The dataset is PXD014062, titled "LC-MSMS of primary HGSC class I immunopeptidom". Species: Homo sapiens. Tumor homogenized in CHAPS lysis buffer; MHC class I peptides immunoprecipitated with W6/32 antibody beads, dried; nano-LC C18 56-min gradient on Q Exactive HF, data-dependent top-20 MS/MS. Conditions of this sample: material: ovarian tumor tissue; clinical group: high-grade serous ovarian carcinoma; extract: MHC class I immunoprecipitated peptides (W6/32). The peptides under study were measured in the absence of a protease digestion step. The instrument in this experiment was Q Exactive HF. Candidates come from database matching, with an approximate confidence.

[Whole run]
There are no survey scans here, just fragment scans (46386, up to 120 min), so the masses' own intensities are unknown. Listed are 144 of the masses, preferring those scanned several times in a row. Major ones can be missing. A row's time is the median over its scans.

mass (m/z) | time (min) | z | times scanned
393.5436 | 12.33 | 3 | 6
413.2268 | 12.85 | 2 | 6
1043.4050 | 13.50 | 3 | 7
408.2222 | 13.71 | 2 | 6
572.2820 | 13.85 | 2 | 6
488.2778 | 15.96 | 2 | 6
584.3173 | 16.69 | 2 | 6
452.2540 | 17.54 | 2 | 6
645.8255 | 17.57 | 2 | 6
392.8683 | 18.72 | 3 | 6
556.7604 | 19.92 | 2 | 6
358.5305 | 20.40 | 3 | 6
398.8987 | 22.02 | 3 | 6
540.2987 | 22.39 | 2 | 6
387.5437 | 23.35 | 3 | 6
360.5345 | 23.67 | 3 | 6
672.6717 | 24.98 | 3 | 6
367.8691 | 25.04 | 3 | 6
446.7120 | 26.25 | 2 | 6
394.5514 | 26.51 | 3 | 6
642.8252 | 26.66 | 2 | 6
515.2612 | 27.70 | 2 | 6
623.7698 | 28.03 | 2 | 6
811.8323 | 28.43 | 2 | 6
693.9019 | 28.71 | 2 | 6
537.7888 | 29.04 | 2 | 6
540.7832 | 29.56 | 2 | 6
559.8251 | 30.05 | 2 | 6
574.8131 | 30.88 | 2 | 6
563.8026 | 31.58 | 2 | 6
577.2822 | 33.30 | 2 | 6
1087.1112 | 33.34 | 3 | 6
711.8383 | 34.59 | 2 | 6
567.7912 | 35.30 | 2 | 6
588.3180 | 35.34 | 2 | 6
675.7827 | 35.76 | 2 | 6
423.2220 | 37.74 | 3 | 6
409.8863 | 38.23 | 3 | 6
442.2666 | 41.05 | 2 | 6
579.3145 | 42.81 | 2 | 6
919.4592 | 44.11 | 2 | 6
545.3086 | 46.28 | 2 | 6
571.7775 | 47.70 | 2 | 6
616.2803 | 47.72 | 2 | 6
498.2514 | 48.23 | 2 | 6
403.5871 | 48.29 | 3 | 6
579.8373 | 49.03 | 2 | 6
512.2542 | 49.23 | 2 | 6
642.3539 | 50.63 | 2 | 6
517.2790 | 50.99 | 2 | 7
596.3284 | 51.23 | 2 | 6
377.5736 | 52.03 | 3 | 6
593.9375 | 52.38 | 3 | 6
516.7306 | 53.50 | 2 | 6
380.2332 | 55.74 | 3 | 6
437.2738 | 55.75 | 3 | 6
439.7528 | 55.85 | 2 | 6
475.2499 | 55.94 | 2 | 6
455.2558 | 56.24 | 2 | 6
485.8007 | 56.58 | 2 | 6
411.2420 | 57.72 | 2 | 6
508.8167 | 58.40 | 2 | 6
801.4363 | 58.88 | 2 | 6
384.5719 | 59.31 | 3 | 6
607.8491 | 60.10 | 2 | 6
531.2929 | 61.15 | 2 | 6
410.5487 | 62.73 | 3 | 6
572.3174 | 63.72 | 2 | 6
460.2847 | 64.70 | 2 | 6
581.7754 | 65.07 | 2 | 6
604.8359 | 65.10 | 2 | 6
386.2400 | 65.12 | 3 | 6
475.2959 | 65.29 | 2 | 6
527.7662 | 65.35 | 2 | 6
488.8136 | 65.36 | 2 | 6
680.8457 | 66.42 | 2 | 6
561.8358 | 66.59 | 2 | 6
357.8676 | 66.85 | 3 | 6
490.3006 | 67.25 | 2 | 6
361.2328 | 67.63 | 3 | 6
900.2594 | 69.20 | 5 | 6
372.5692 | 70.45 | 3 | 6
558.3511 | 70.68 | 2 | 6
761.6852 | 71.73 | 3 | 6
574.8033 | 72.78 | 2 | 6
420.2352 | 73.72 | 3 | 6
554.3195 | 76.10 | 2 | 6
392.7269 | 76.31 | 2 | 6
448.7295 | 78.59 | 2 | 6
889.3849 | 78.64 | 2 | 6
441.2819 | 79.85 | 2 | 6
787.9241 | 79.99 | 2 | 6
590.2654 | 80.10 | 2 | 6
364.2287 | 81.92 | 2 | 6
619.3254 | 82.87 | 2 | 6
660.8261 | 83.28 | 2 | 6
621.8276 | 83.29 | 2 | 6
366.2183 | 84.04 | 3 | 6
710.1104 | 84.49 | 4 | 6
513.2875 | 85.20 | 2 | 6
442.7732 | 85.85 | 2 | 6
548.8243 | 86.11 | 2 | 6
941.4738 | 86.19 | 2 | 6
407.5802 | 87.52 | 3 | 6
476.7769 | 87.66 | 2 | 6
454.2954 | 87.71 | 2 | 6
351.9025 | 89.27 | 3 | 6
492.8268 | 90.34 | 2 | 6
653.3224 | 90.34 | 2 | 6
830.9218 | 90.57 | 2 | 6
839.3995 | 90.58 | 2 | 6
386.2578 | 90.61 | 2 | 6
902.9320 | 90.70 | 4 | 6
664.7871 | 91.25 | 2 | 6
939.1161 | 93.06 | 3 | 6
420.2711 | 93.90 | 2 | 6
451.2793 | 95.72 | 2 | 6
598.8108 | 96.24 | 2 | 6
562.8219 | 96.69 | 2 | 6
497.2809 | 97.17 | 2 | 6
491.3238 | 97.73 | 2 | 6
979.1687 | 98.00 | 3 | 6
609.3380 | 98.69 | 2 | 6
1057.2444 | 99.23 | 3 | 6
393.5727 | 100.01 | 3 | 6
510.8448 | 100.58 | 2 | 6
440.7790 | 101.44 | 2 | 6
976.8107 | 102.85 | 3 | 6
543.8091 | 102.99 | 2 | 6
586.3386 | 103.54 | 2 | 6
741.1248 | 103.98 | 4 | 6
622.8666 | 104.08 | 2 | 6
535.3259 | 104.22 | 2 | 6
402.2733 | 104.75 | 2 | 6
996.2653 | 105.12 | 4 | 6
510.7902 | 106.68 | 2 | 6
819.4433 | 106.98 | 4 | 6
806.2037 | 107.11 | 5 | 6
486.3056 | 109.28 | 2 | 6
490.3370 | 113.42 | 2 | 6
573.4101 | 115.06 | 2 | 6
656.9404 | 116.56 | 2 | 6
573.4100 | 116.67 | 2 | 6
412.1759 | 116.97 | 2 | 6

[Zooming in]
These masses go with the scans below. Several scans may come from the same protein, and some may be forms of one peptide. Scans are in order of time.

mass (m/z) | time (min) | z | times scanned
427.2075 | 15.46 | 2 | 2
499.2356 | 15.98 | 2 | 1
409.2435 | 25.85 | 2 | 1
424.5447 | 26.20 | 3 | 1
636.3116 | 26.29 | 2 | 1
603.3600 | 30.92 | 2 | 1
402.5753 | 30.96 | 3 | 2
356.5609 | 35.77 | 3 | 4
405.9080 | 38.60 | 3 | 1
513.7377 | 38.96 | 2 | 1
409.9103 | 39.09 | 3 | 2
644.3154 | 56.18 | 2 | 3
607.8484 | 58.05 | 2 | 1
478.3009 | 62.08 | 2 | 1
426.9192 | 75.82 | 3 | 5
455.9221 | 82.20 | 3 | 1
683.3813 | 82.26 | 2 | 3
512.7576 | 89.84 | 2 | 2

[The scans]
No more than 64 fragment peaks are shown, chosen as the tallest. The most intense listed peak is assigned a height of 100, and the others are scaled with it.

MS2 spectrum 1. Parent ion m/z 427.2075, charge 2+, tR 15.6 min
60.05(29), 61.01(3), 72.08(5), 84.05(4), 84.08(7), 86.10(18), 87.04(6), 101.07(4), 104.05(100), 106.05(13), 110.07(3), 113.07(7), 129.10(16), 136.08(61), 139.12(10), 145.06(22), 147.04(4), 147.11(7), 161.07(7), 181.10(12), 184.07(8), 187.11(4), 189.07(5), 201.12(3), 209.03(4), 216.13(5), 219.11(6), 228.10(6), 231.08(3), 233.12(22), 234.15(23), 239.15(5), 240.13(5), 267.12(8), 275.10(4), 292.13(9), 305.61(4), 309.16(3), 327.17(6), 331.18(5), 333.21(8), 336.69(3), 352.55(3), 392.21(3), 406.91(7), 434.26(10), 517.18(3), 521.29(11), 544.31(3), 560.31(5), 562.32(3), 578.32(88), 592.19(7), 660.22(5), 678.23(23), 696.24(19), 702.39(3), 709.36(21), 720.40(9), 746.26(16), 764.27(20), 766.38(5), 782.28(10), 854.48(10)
First choice: SGMGSTVSK, 0.99
What each peak is:
imm(M) 104.05
y_6 578.32
a_1 60.05
y_2 234.15
b_2 145.06
y_7 709.36
y_1-H2O 129.10
y_5 521.29
y_4 434.26
y_3 333.21
y_1 147.11
imm(K-NH3) 84.08
int GM-CO 161.07
y_8 766.38
imm(V) 72.08
y_6-H2O 560.31
int GM 189.07
y_2-H2O 216.13
int VS 187.11
int TV 201.12

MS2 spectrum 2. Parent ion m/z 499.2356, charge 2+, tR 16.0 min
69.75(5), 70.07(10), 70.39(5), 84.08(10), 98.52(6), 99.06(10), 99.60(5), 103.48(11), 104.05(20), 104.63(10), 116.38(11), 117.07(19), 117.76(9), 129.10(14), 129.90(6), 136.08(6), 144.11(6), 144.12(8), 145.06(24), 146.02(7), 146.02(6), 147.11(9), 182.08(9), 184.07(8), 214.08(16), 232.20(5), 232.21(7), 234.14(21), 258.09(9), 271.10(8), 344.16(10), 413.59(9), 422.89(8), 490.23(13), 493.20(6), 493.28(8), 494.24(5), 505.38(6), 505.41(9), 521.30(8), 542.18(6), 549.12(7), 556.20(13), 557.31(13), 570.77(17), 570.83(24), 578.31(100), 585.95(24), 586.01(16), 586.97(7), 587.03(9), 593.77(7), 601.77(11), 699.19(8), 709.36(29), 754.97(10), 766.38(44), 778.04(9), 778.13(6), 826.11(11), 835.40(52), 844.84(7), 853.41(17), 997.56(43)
Relative to scan 1, this peptide measures about 144.06 Da heavier. Recurring here: that scan's y_1, y_2, y_5, y_6, y_7 and y_8.
First choice: GSSGMGSTVSK, 0.99
What each peak is:
y_6 578.31
y_9-H2O 835.40
y_8 766.38
y_7 709.36
b_2 145.06
y_2 234.14
imm(M) 104.05
a_2 117.07
y_9 853.41
b_3-H2O 214.08
y_1-H2O 129.10
p-H2O^2 490.23
imm(K-NH3) 84.08
y_1 147.11
b_4-H2O 271.10
y_5 521.30

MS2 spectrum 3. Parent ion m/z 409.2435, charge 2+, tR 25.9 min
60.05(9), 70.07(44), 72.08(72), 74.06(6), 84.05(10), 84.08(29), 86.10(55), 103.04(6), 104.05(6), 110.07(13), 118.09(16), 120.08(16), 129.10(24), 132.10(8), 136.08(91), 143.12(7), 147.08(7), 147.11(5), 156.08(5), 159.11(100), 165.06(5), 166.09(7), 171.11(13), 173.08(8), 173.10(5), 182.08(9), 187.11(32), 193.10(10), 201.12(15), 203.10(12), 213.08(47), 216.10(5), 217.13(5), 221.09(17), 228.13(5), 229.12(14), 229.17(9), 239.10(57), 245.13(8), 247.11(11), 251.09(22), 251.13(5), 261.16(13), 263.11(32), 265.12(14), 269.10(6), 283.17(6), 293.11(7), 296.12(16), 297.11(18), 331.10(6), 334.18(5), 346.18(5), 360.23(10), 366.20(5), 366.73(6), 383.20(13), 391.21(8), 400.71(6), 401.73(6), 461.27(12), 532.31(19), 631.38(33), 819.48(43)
First choice: SVVATVGGK, 0.99
What each peak is:
a_2 159.11
imm(V) 72.08
y_7 631.38
b_2 187.11
imm(K-NH3) 84.08
y_1-H2O 129.10
y_6 532.31
y_3 261.16
y_5 461.27
y_4 360.23
a_1 60.05
imm(T) 74.06
y_1 147.11

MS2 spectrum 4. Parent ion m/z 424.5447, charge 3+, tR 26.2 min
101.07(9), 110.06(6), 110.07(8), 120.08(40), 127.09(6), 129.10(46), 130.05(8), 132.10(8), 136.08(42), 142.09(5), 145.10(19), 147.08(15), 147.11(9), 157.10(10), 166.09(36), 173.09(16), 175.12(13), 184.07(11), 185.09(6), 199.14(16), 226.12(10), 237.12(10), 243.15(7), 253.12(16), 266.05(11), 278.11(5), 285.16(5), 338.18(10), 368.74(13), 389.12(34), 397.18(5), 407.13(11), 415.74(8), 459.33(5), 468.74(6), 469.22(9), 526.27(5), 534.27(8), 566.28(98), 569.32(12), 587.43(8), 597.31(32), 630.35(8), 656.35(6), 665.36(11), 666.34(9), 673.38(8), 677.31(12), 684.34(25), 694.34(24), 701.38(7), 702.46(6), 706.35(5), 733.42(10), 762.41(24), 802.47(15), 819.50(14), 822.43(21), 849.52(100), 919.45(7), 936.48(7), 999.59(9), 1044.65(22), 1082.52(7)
First choice: ATYNKQPMYR, 0.99
What each peak is:
y_4 566.28
imm(Y) 136.08
y_5 694.34
y_6 822.43
a_2 145.10
b_2 173.09
y_1 175.12
y_5-NH3 677.31
y_2 338.18
y_3 469.22
imm(Q) 101.07
int YNKQ 534.27
y_7-NH3 919.45
y_8-NH3 1082.52
y_7 936.48
y_7^2 468.74
b_6 706.35

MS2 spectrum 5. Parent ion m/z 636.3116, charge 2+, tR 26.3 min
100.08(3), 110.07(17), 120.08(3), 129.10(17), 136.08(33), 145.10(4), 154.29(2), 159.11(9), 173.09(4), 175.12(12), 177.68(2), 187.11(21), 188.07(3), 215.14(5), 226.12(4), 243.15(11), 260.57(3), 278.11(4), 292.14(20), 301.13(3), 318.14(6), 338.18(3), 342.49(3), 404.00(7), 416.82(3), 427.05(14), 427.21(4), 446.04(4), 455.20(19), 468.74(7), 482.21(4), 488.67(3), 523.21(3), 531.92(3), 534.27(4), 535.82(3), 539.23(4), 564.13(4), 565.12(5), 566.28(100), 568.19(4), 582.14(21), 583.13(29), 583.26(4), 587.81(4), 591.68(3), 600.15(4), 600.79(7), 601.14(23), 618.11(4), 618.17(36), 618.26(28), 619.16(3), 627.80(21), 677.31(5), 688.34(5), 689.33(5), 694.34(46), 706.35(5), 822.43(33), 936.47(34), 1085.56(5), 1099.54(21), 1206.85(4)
Same neutral mass as scan 4, at another charge and at about the same time. The peaks in common include scan 4's b_6, y_1, y_2, y_4, y_5, y_6, y_7 and y_7^2.
First choice: ATYNKQPMYR, 0.99
What each peak is:
y_4 566.28
y_5 694.34
y_7 936.47
imm(Y) 136.08
y_6 822.43
y_8 1099.54
p-NH3^2 627.80
y_1 175.12
int NK 243.15
y_7^2 468.74
y_9^2 600.79
b_3-H2O 318.14
b_6 706.35
y_5-NH3 677.31
b_6-H2O 688.34
b_6-NH3 689.33
int QP 226.12
int YN 278.11
b_2 173.09
int YNKQ 534.27
a_2 145.10
y_2 338.18

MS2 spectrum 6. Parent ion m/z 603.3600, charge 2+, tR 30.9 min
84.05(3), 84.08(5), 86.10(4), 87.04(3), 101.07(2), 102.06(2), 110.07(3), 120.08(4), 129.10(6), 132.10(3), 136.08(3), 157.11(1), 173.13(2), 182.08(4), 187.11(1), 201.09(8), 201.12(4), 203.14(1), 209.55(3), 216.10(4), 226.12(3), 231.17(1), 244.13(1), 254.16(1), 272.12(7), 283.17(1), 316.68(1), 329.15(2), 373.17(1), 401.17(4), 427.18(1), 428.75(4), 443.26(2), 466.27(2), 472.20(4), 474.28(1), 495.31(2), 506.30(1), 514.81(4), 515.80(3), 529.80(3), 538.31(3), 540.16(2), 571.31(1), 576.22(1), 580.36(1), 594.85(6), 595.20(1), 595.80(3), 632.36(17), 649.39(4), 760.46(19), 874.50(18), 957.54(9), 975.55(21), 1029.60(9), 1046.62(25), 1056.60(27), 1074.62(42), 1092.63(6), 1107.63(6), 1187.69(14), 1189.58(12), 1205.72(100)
First choice: RPQLHKNTVL, 0.99
What each peak is:
p 1205.72
b_9 1074.62
b_9-H2O 1056.60
a_9 1046.62
b_8 975.55
b_6 760.46
b_7 874.50
b_5 632.36
b_8-H2O 957.54
p-NH3^2 594.85
imm(K-NH3) 84.08
imm(L/I) 86.10
b_7-H2O^2 428.75
imm(H) 110.07
imm(Q-NH3) 84.05
y_1 132.10
imm(Q) 101.07
int KNTV 443.26
b_4 495.31
y_2 231.17
b_5^2 316.68
b_2 254.16

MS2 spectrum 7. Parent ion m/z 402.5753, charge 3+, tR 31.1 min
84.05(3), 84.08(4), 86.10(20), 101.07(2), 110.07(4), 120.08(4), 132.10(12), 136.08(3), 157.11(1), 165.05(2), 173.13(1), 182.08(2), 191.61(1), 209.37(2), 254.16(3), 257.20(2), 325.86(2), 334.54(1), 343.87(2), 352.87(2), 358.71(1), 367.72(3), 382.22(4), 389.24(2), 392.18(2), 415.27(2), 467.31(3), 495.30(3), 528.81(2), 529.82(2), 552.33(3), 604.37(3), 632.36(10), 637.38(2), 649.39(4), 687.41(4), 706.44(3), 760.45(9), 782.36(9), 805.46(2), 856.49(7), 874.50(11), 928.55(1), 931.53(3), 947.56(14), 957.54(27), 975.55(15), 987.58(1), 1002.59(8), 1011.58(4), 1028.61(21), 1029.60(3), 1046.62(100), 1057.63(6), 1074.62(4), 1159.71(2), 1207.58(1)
The same neutral mass as scan 6, at another charge and at about the same time. The peaks in common include scan 6's b_2, b_4, b_5, b_6, b_7, b_8, b_9 and y_1.
First choice: RPQLHKNTVL, 0.99
What each peak is:
a_9 1046.62
b_8-H2O 957.54
imm(L/I) 86.10
b_8 975.55
a_8 947.56
y_1 132.10
b_7 874.50
b_5 632.36
b_6 760.45
b_7-H2O 856.49
b_3 382.22
b_9 1074.62
imm(K-NH3) 84.08
imm(H) 110.07
b_2 254.16
a_5 604.37
b_4 495.30
imm(Q-NH3) 84.05
a_4 467.31
imm(Q) 101.07
b_9-H2O^2 528.81
b_3^2 191.61

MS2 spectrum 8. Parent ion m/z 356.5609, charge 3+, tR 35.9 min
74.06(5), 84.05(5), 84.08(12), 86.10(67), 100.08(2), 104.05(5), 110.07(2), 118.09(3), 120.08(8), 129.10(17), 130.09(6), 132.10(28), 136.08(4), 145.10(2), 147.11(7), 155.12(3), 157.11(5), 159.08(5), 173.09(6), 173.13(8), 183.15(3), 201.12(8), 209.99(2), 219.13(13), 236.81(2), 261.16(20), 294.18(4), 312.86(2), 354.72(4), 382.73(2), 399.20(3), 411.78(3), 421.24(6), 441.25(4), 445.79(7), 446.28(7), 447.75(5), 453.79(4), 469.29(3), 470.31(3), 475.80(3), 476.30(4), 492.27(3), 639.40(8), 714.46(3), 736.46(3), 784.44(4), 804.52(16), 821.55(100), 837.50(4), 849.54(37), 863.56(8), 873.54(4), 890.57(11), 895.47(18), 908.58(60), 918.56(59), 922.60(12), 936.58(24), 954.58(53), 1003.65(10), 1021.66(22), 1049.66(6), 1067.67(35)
First choice: RPTRKPLSL, 0.99
What each peak is:
a_7 821.55
imm(L/I) 86.10
a_8 908.58
b_8-H2O 918.56
b_7 849.54
p 1067.67
y_1 132.10
b_8 936.58
y_2 219.13
imm(K-NH3) 84.08
y_2-H2O 201.12
b_5 639.40
imm(T) 74.06
b_6 736.46

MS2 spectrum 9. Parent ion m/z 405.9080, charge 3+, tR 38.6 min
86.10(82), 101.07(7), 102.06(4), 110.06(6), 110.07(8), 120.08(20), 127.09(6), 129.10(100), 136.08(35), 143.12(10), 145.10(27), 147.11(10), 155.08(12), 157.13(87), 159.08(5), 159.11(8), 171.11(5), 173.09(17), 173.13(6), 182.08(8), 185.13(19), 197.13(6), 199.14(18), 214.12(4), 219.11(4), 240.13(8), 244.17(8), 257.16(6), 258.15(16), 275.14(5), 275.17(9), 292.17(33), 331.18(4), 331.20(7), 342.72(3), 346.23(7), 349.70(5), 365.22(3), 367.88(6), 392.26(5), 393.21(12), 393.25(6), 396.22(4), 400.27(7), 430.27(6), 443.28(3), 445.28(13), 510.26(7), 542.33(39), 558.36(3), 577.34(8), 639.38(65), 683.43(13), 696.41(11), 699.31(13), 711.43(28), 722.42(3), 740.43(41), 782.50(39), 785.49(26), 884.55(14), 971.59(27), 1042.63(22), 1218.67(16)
First choice: AIYKTPPGIQK, 0.99
What each peak is:
y_1-H2O 129.10
a_2 157.13
imm(L/I) 86.10
y_6 639.38
y_7 740.43
y_5 542.33
imm(Y) 136.08
int YK 292.17
b_2 185.13
y_2-NH3 258.15
y_4 445.28
int YKT 393.21
int PG 155.08
y_1 147.11
int GI-CO 143.12
y_2 275.17
b_5 577.34
imm(Q) 101.07
int PG-CO 127.09
y_2-H2O 257.16
int GI 171.11
int PGIQ 396.22
y_7-H2O 722.42
int PPGI 365.22

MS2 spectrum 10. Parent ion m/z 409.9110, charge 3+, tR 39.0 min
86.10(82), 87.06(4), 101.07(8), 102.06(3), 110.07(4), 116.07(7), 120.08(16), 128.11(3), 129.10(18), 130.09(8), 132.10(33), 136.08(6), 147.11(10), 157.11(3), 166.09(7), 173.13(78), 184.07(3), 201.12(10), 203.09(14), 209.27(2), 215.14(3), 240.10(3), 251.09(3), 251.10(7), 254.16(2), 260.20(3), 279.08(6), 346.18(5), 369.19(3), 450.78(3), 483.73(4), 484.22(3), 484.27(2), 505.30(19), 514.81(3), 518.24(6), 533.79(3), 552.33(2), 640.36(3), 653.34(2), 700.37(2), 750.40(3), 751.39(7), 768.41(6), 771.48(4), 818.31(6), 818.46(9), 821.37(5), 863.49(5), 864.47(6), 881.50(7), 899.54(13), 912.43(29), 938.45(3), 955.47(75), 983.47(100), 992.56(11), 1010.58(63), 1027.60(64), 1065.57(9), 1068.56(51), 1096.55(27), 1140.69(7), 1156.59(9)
First choice: SLQQVRQQLK, 0.99
What each peak is:
imm(L/I) 86.10
a_2 173.13
y_8 1027.60
y_8-NH3 1010.58
y_1-H2O 129.10
y_7 899.54
y_1 147.11
b_2 201.12
imm(Q) 101.07
y_1-NH3 130.09
y_9 1140.69
y_6 771.48
y_2 260.20

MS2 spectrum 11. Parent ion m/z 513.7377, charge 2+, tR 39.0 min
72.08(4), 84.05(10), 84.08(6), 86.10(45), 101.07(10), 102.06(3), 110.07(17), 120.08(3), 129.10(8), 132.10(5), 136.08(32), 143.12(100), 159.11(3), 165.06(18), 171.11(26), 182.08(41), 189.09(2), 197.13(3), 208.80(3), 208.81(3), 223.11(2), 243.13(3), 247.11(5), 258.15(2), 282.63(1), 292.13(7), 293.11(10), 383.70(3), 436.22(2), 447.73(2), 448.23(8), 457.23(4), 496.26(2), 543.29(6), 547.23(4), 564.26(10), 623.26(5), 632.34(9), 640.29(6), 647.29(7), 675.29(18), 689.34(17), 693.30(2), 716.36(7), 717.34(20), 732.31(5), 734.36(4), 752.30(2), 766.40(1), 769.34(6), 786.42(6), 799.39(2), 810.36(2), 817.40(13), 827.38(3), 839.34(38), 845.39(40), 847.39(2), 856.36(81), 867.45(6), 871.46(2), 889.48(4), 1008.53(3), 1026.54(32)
First choice: GLSERCAQY, 0.99
What each peak is:
a_2 143.12
y_7 856.36
imm(L/I) 86.10
y_1 182.08
b_8 845.39
y_7-NH3 839.34
imm(Y) 136.08
b_2 171.11
b_7 717.34
a_7 689.34
a_8 817.40
imm(E-H2O) 84.05
y_2-NH3 293.11
imm(Q) 101.07
y_2-H2O 292.13
y_6 769.34
b_5 543.29
y_5 640.29
y_5-NH3 623.26
imm(E) 102.06
b_8-H2O 827.38
y_6-NH3 752.30
b_3 258.15

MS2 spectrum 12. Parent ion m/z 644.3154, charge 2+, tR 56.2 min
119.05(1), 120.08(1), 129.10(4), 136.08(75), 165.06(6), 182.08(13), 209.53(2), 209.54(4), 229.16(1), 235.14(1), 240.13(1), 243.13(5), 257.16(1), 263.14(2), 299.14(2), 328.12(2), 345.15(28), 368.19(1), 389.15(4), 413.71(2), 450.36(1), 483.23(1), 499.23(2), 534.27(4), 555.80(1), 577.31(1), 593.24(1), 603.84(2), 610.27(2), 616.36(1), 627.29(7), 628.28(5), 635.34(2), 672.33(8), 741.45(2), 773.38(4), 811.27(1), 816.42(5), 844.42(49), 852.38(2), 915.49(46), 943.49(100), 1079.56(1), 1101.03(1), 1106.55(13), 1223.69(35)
First choice: SLRAEDTAVYY, 0.99
What each peak is:
b_9 943.49
imm(Y) 136.08
b_8 844.42
a_9 915.49
y_2 345.15
b_10 1106.55
y_1 182.08
b_6 672.33
a_8 816.42
b_7 773.38
b_8-H2O^2 413.71
int VY 263.14
int VY-CO 235.14

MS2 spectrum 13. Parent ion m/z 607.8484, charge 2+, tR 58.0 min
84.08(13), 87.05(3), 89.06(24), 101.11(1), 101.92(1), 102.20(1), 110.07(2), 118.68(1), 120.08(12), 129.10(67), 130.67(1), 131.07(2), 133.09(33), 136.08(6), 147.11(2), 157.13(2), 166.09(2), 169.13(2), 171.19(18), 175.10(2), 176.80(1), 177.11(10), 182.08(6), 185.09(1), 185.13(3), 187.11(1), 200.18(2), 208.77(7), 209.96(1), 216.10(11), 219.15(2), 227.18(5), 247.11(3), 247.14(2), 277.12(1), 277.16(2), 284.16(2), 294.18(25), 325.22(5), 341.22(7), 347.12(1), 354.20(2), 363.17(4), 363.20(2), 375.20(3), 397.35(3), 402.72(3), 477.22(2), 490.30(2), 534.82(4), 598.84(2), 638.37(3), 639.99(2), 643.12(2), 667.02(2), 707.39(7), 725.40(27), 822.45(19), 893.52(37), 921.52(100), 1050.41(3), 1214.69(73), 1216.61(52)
First choice: SPRTPVSPVKF, 0.99
What each peak is:
b_9 921.52
p 1214.69
a_9 893.52
b_7 725.40
y_2 294.18
b_8 822.45
imm(K-NH3) 84.08
imm(F) 120.08
b_7-H2O 707.39
int PVK 325.22
b_8-H2O^2 402.72
b_6 638.37
y_4 490.30
y_1 166.09
p-H2O^2 598.84
int PVS 284.16
y_2-NH3 277.16
b_7-H2O^2 354.20
b_7^2 363.20
b_2 185.09
imm(K) 101.11

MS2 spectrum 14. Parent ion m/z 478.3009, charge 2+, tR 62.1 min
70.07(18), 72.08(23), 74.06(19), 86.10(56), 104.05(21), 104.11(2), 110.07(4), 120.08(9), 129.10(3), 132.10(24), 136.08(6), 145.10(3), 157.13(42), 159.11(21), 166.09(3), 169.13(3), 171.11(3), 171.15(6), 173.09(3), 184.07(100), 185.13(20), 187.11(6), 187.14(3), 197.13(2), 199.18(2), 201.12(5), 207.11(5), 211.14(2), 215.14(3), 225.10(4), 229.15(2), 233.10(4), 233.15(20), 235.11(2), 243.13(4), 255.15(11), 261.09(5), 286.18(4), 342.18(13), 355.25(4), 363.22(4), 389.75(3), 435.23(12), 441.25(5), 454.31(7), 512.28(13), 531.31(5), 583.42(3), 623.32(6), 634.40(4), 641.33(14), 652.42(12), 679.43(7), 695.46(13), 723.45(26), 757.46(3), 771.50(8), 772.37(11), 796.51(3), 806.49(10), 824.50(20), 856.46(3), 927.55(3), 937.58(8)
First choice: VVRVPTATL, 0.99
What each peak is:
imm(L/I) 86.10
b_7 723.45
y_1 132.10
imm(V) 72.08
y_2 233.15
b_8 824.50
imm(T) 74.06
imm(P) 70.07
a_7 695.46
b_6 652.42
b_8-H2O 806.49
b_4 454.31
a_2 171.15
b_6-H2O 634.40
b_3 355.25
y_3-H2O 286.18
y_7 757.46
y_2-H2O 215.14
a_8 796.51
Probable second peptide in the scan: ALMEAVSHV/2 at m/z 478.75, with b_2 185.13, y_2 255.15, y_3 342.18, y_4 441.25, y_5 512.28, y_6 641.33, y_7 772.37

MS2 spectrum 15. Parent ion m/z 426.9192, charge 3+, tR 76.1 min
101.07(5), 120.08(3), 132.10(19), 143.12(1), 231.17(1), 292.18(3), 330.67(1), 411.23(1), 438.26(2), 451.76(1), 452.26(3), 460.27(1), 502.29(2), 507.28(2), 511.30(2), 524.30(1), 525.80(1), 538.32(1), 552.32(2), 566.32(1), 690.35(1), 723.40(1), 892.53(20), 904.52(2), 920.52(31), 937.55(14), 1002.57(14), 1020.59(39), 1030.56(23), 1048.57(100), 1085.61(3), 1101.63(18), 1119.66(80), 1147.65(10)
First choice: QPRRWPVQVL, 0.99
What each peak is:
b_8 1048.57
a_9 1119.66
a_8 1020.59
b_7 920.52
b_8-H2O 1030.56
a_7 892.53
y_1 132.10
b_9 1147.65
a_1 101.07
b_7-NH3^2 452.26
y_2 231.17
b_4 538.32
b_7-H2O^2 451.76
b_6^2 411.23

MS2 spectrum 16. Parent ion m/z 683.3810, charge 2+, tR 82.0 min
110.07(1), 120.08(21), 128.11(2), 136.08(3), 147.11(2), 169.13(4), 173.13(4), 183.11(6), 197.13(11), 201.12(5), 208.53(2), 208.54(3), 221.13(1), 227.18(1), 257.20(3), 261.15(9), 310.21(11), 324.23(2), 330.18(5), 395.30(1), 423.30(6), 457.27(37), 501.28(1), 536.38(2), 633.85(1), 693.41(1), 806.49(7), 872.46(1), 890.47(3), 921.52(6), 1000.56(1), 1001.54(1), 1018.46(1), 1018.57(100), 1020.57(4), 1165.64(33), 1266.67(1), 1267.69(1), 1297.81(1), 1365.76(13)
First choice: VTFPDIIRNYK, 0.99
What each peak is:
y_8 1018.57
y_9 1165.64
imm(F) 120.08
p 1365.76
y_6 806.49
y_7 921.52
b_2-H2O 183.11
b_2 201.12
b_3-H2O 330.18
a_2 173.13
imm(Y) 136.08
y_1 147.11
int II 227.18
y_5 693.41
y_10^2 633.85
y_8-NH3^2 501.28
y_8-NH3 1001.54
y_8-H2O 1000.56

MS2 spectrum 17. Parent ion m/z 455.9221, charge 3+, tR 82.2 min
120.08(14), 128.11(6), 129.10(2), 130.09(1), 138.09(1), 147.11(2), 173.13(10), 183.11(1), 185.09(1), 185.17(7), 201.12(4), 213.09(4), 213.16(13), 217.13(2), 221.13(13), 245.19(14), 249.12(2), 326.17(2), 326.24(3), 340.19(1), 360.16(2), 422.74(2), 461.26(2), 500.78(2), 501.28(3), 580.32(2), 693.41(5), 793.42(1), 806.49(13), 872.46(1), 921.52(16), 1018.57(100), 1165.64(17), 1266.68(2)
Same neutral mass as scan 16, at another charge and at about the same time. The peaks in common include that scan's b_2, y_1, y_5, y_6, y_7, y_8 and y_9.
First choice: VTFPDIIRNYK, 0.99
What each peak is:
y_8 1018.57
y_9 1165.64
y_7 921.52
imm(F) 120.08
int TF-CO 221.13
y_6 806.49
a_2 173.13
y_5 693.41
b_2 201.12
int PD 213.09
y_8-NH3^2 501.28
int PDI 326.17
y_4 580.32
y_10 1266.68
y_1 147.11
y_7^2 461.26
y_8-H2O^2 500.78
int FPD 360.16
y_1-H2O 129.10
int TF 249.12
y_8^3 340.19
b_2-H2O 183.11
int PD-CO 185.09
y_1-NH3 130.09

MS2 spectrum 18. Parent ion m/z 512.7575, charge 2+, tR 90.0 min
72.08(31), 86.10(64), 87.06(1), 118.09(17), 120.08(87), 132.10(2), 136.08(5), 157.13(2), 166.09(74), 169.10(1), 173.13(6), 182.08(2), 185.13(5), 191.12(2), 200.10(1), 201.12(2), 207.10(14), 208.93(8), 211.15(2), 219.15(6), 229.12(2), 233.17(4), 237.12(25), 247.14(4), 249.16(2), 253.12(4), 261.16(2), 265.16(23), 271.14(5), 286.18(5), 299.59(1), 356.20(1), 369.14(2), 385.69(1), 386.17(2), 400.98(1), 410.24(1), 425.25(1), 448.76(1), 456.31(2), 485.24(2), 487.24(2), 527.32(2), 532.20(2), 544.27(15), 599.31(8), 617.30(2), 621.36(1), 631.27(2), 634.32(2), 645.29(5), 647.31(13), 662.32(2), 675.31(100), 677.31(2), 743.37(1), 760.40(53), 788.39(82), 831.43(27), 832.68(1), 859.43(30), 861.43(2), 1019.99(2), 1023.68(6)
First choice: RQAMGMLAF, 0.99
What each peak is:
b_6 675.31
imm(F) 120.08
b_7 788.39
y_1 166.09
imm(L/I) 86.10
a_7 760.40
b_8 859.43
a_8 831.43
y_2 237.12
b_5 544.27
a_6 647.31
int LA 185.13
int LA-CO 157.13
b_4 487.24
b_3 356.20
int QA 200.10
b_7-H2O^2 385.69

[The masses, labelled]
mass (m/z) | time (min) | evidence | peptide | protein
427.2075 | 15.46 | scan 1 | SGMGSTVSK | RPA1
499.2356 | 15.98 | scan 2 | GSSGMGSTVSK | RPA1
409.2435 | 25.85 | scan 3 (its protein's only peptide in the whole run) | SVVATVGGK | PAPOLG (rests on one peptide)
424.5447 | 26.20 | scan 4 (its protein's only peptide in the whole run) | ATYNKQPMYR | DNMT3A (rests on one peptide)
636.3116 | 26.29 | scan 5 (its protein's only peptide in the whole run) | ATYNKQPMYR | DNMT3A (rests on one peptide)
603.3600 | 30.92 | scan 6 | RPQLHKNTVL | TRIM25
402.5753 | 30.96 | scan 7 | RPQLHKNTVL | TRIM25
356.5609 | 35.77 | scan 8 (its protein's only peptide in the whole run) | RPTRKPLSL | TRPT1 (rests on one peptide)
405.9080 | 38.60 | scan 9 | AIYKTPPGIQK | BCOR
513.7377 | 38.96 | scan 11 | GLSERCAQY | ALDOA (or a close relative)
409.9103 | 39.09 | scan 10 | SLQQVRQQLK | STAT1
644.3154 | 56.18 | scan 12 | SLRAEDTAVYY | IGHV3-30-5 (or a close relative)
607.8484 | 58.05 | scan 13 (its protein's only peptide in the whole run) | SPRTPVSPVKF | RPS6KB1 (rests on one peptide)
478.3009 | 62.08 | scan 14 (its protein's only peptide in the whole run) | VVRVPTATL | PTGFRN (rests on one peptide)
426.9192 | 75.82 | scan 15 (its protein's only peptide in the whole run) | QPRRWPVQVL | ARL6IP6 (rests on one peptide)
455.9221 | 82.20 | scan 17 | VTFPDIIRNYK | STAT1
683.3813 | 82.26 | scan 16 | VTFPDIIRNYK | STAT1
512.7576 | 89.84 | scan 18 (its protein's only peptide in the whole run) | RQAMGMLAF | MAEA (rests on one peptide)

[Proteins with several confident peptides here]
- Scans 1 and 2: 2 peptides of Replication protein A 70 kDa DNA-binding subunit (RPA1, P27694). These scans cover residues 147-157 of its 616 residues.
- Scans 10, 16 and 17: 2 peptides of Signal transducer and activator of transcription 1-alpha/beta (STAT1, P42224). These scans cover residues 269-278 and 642-652 of its 750 residues.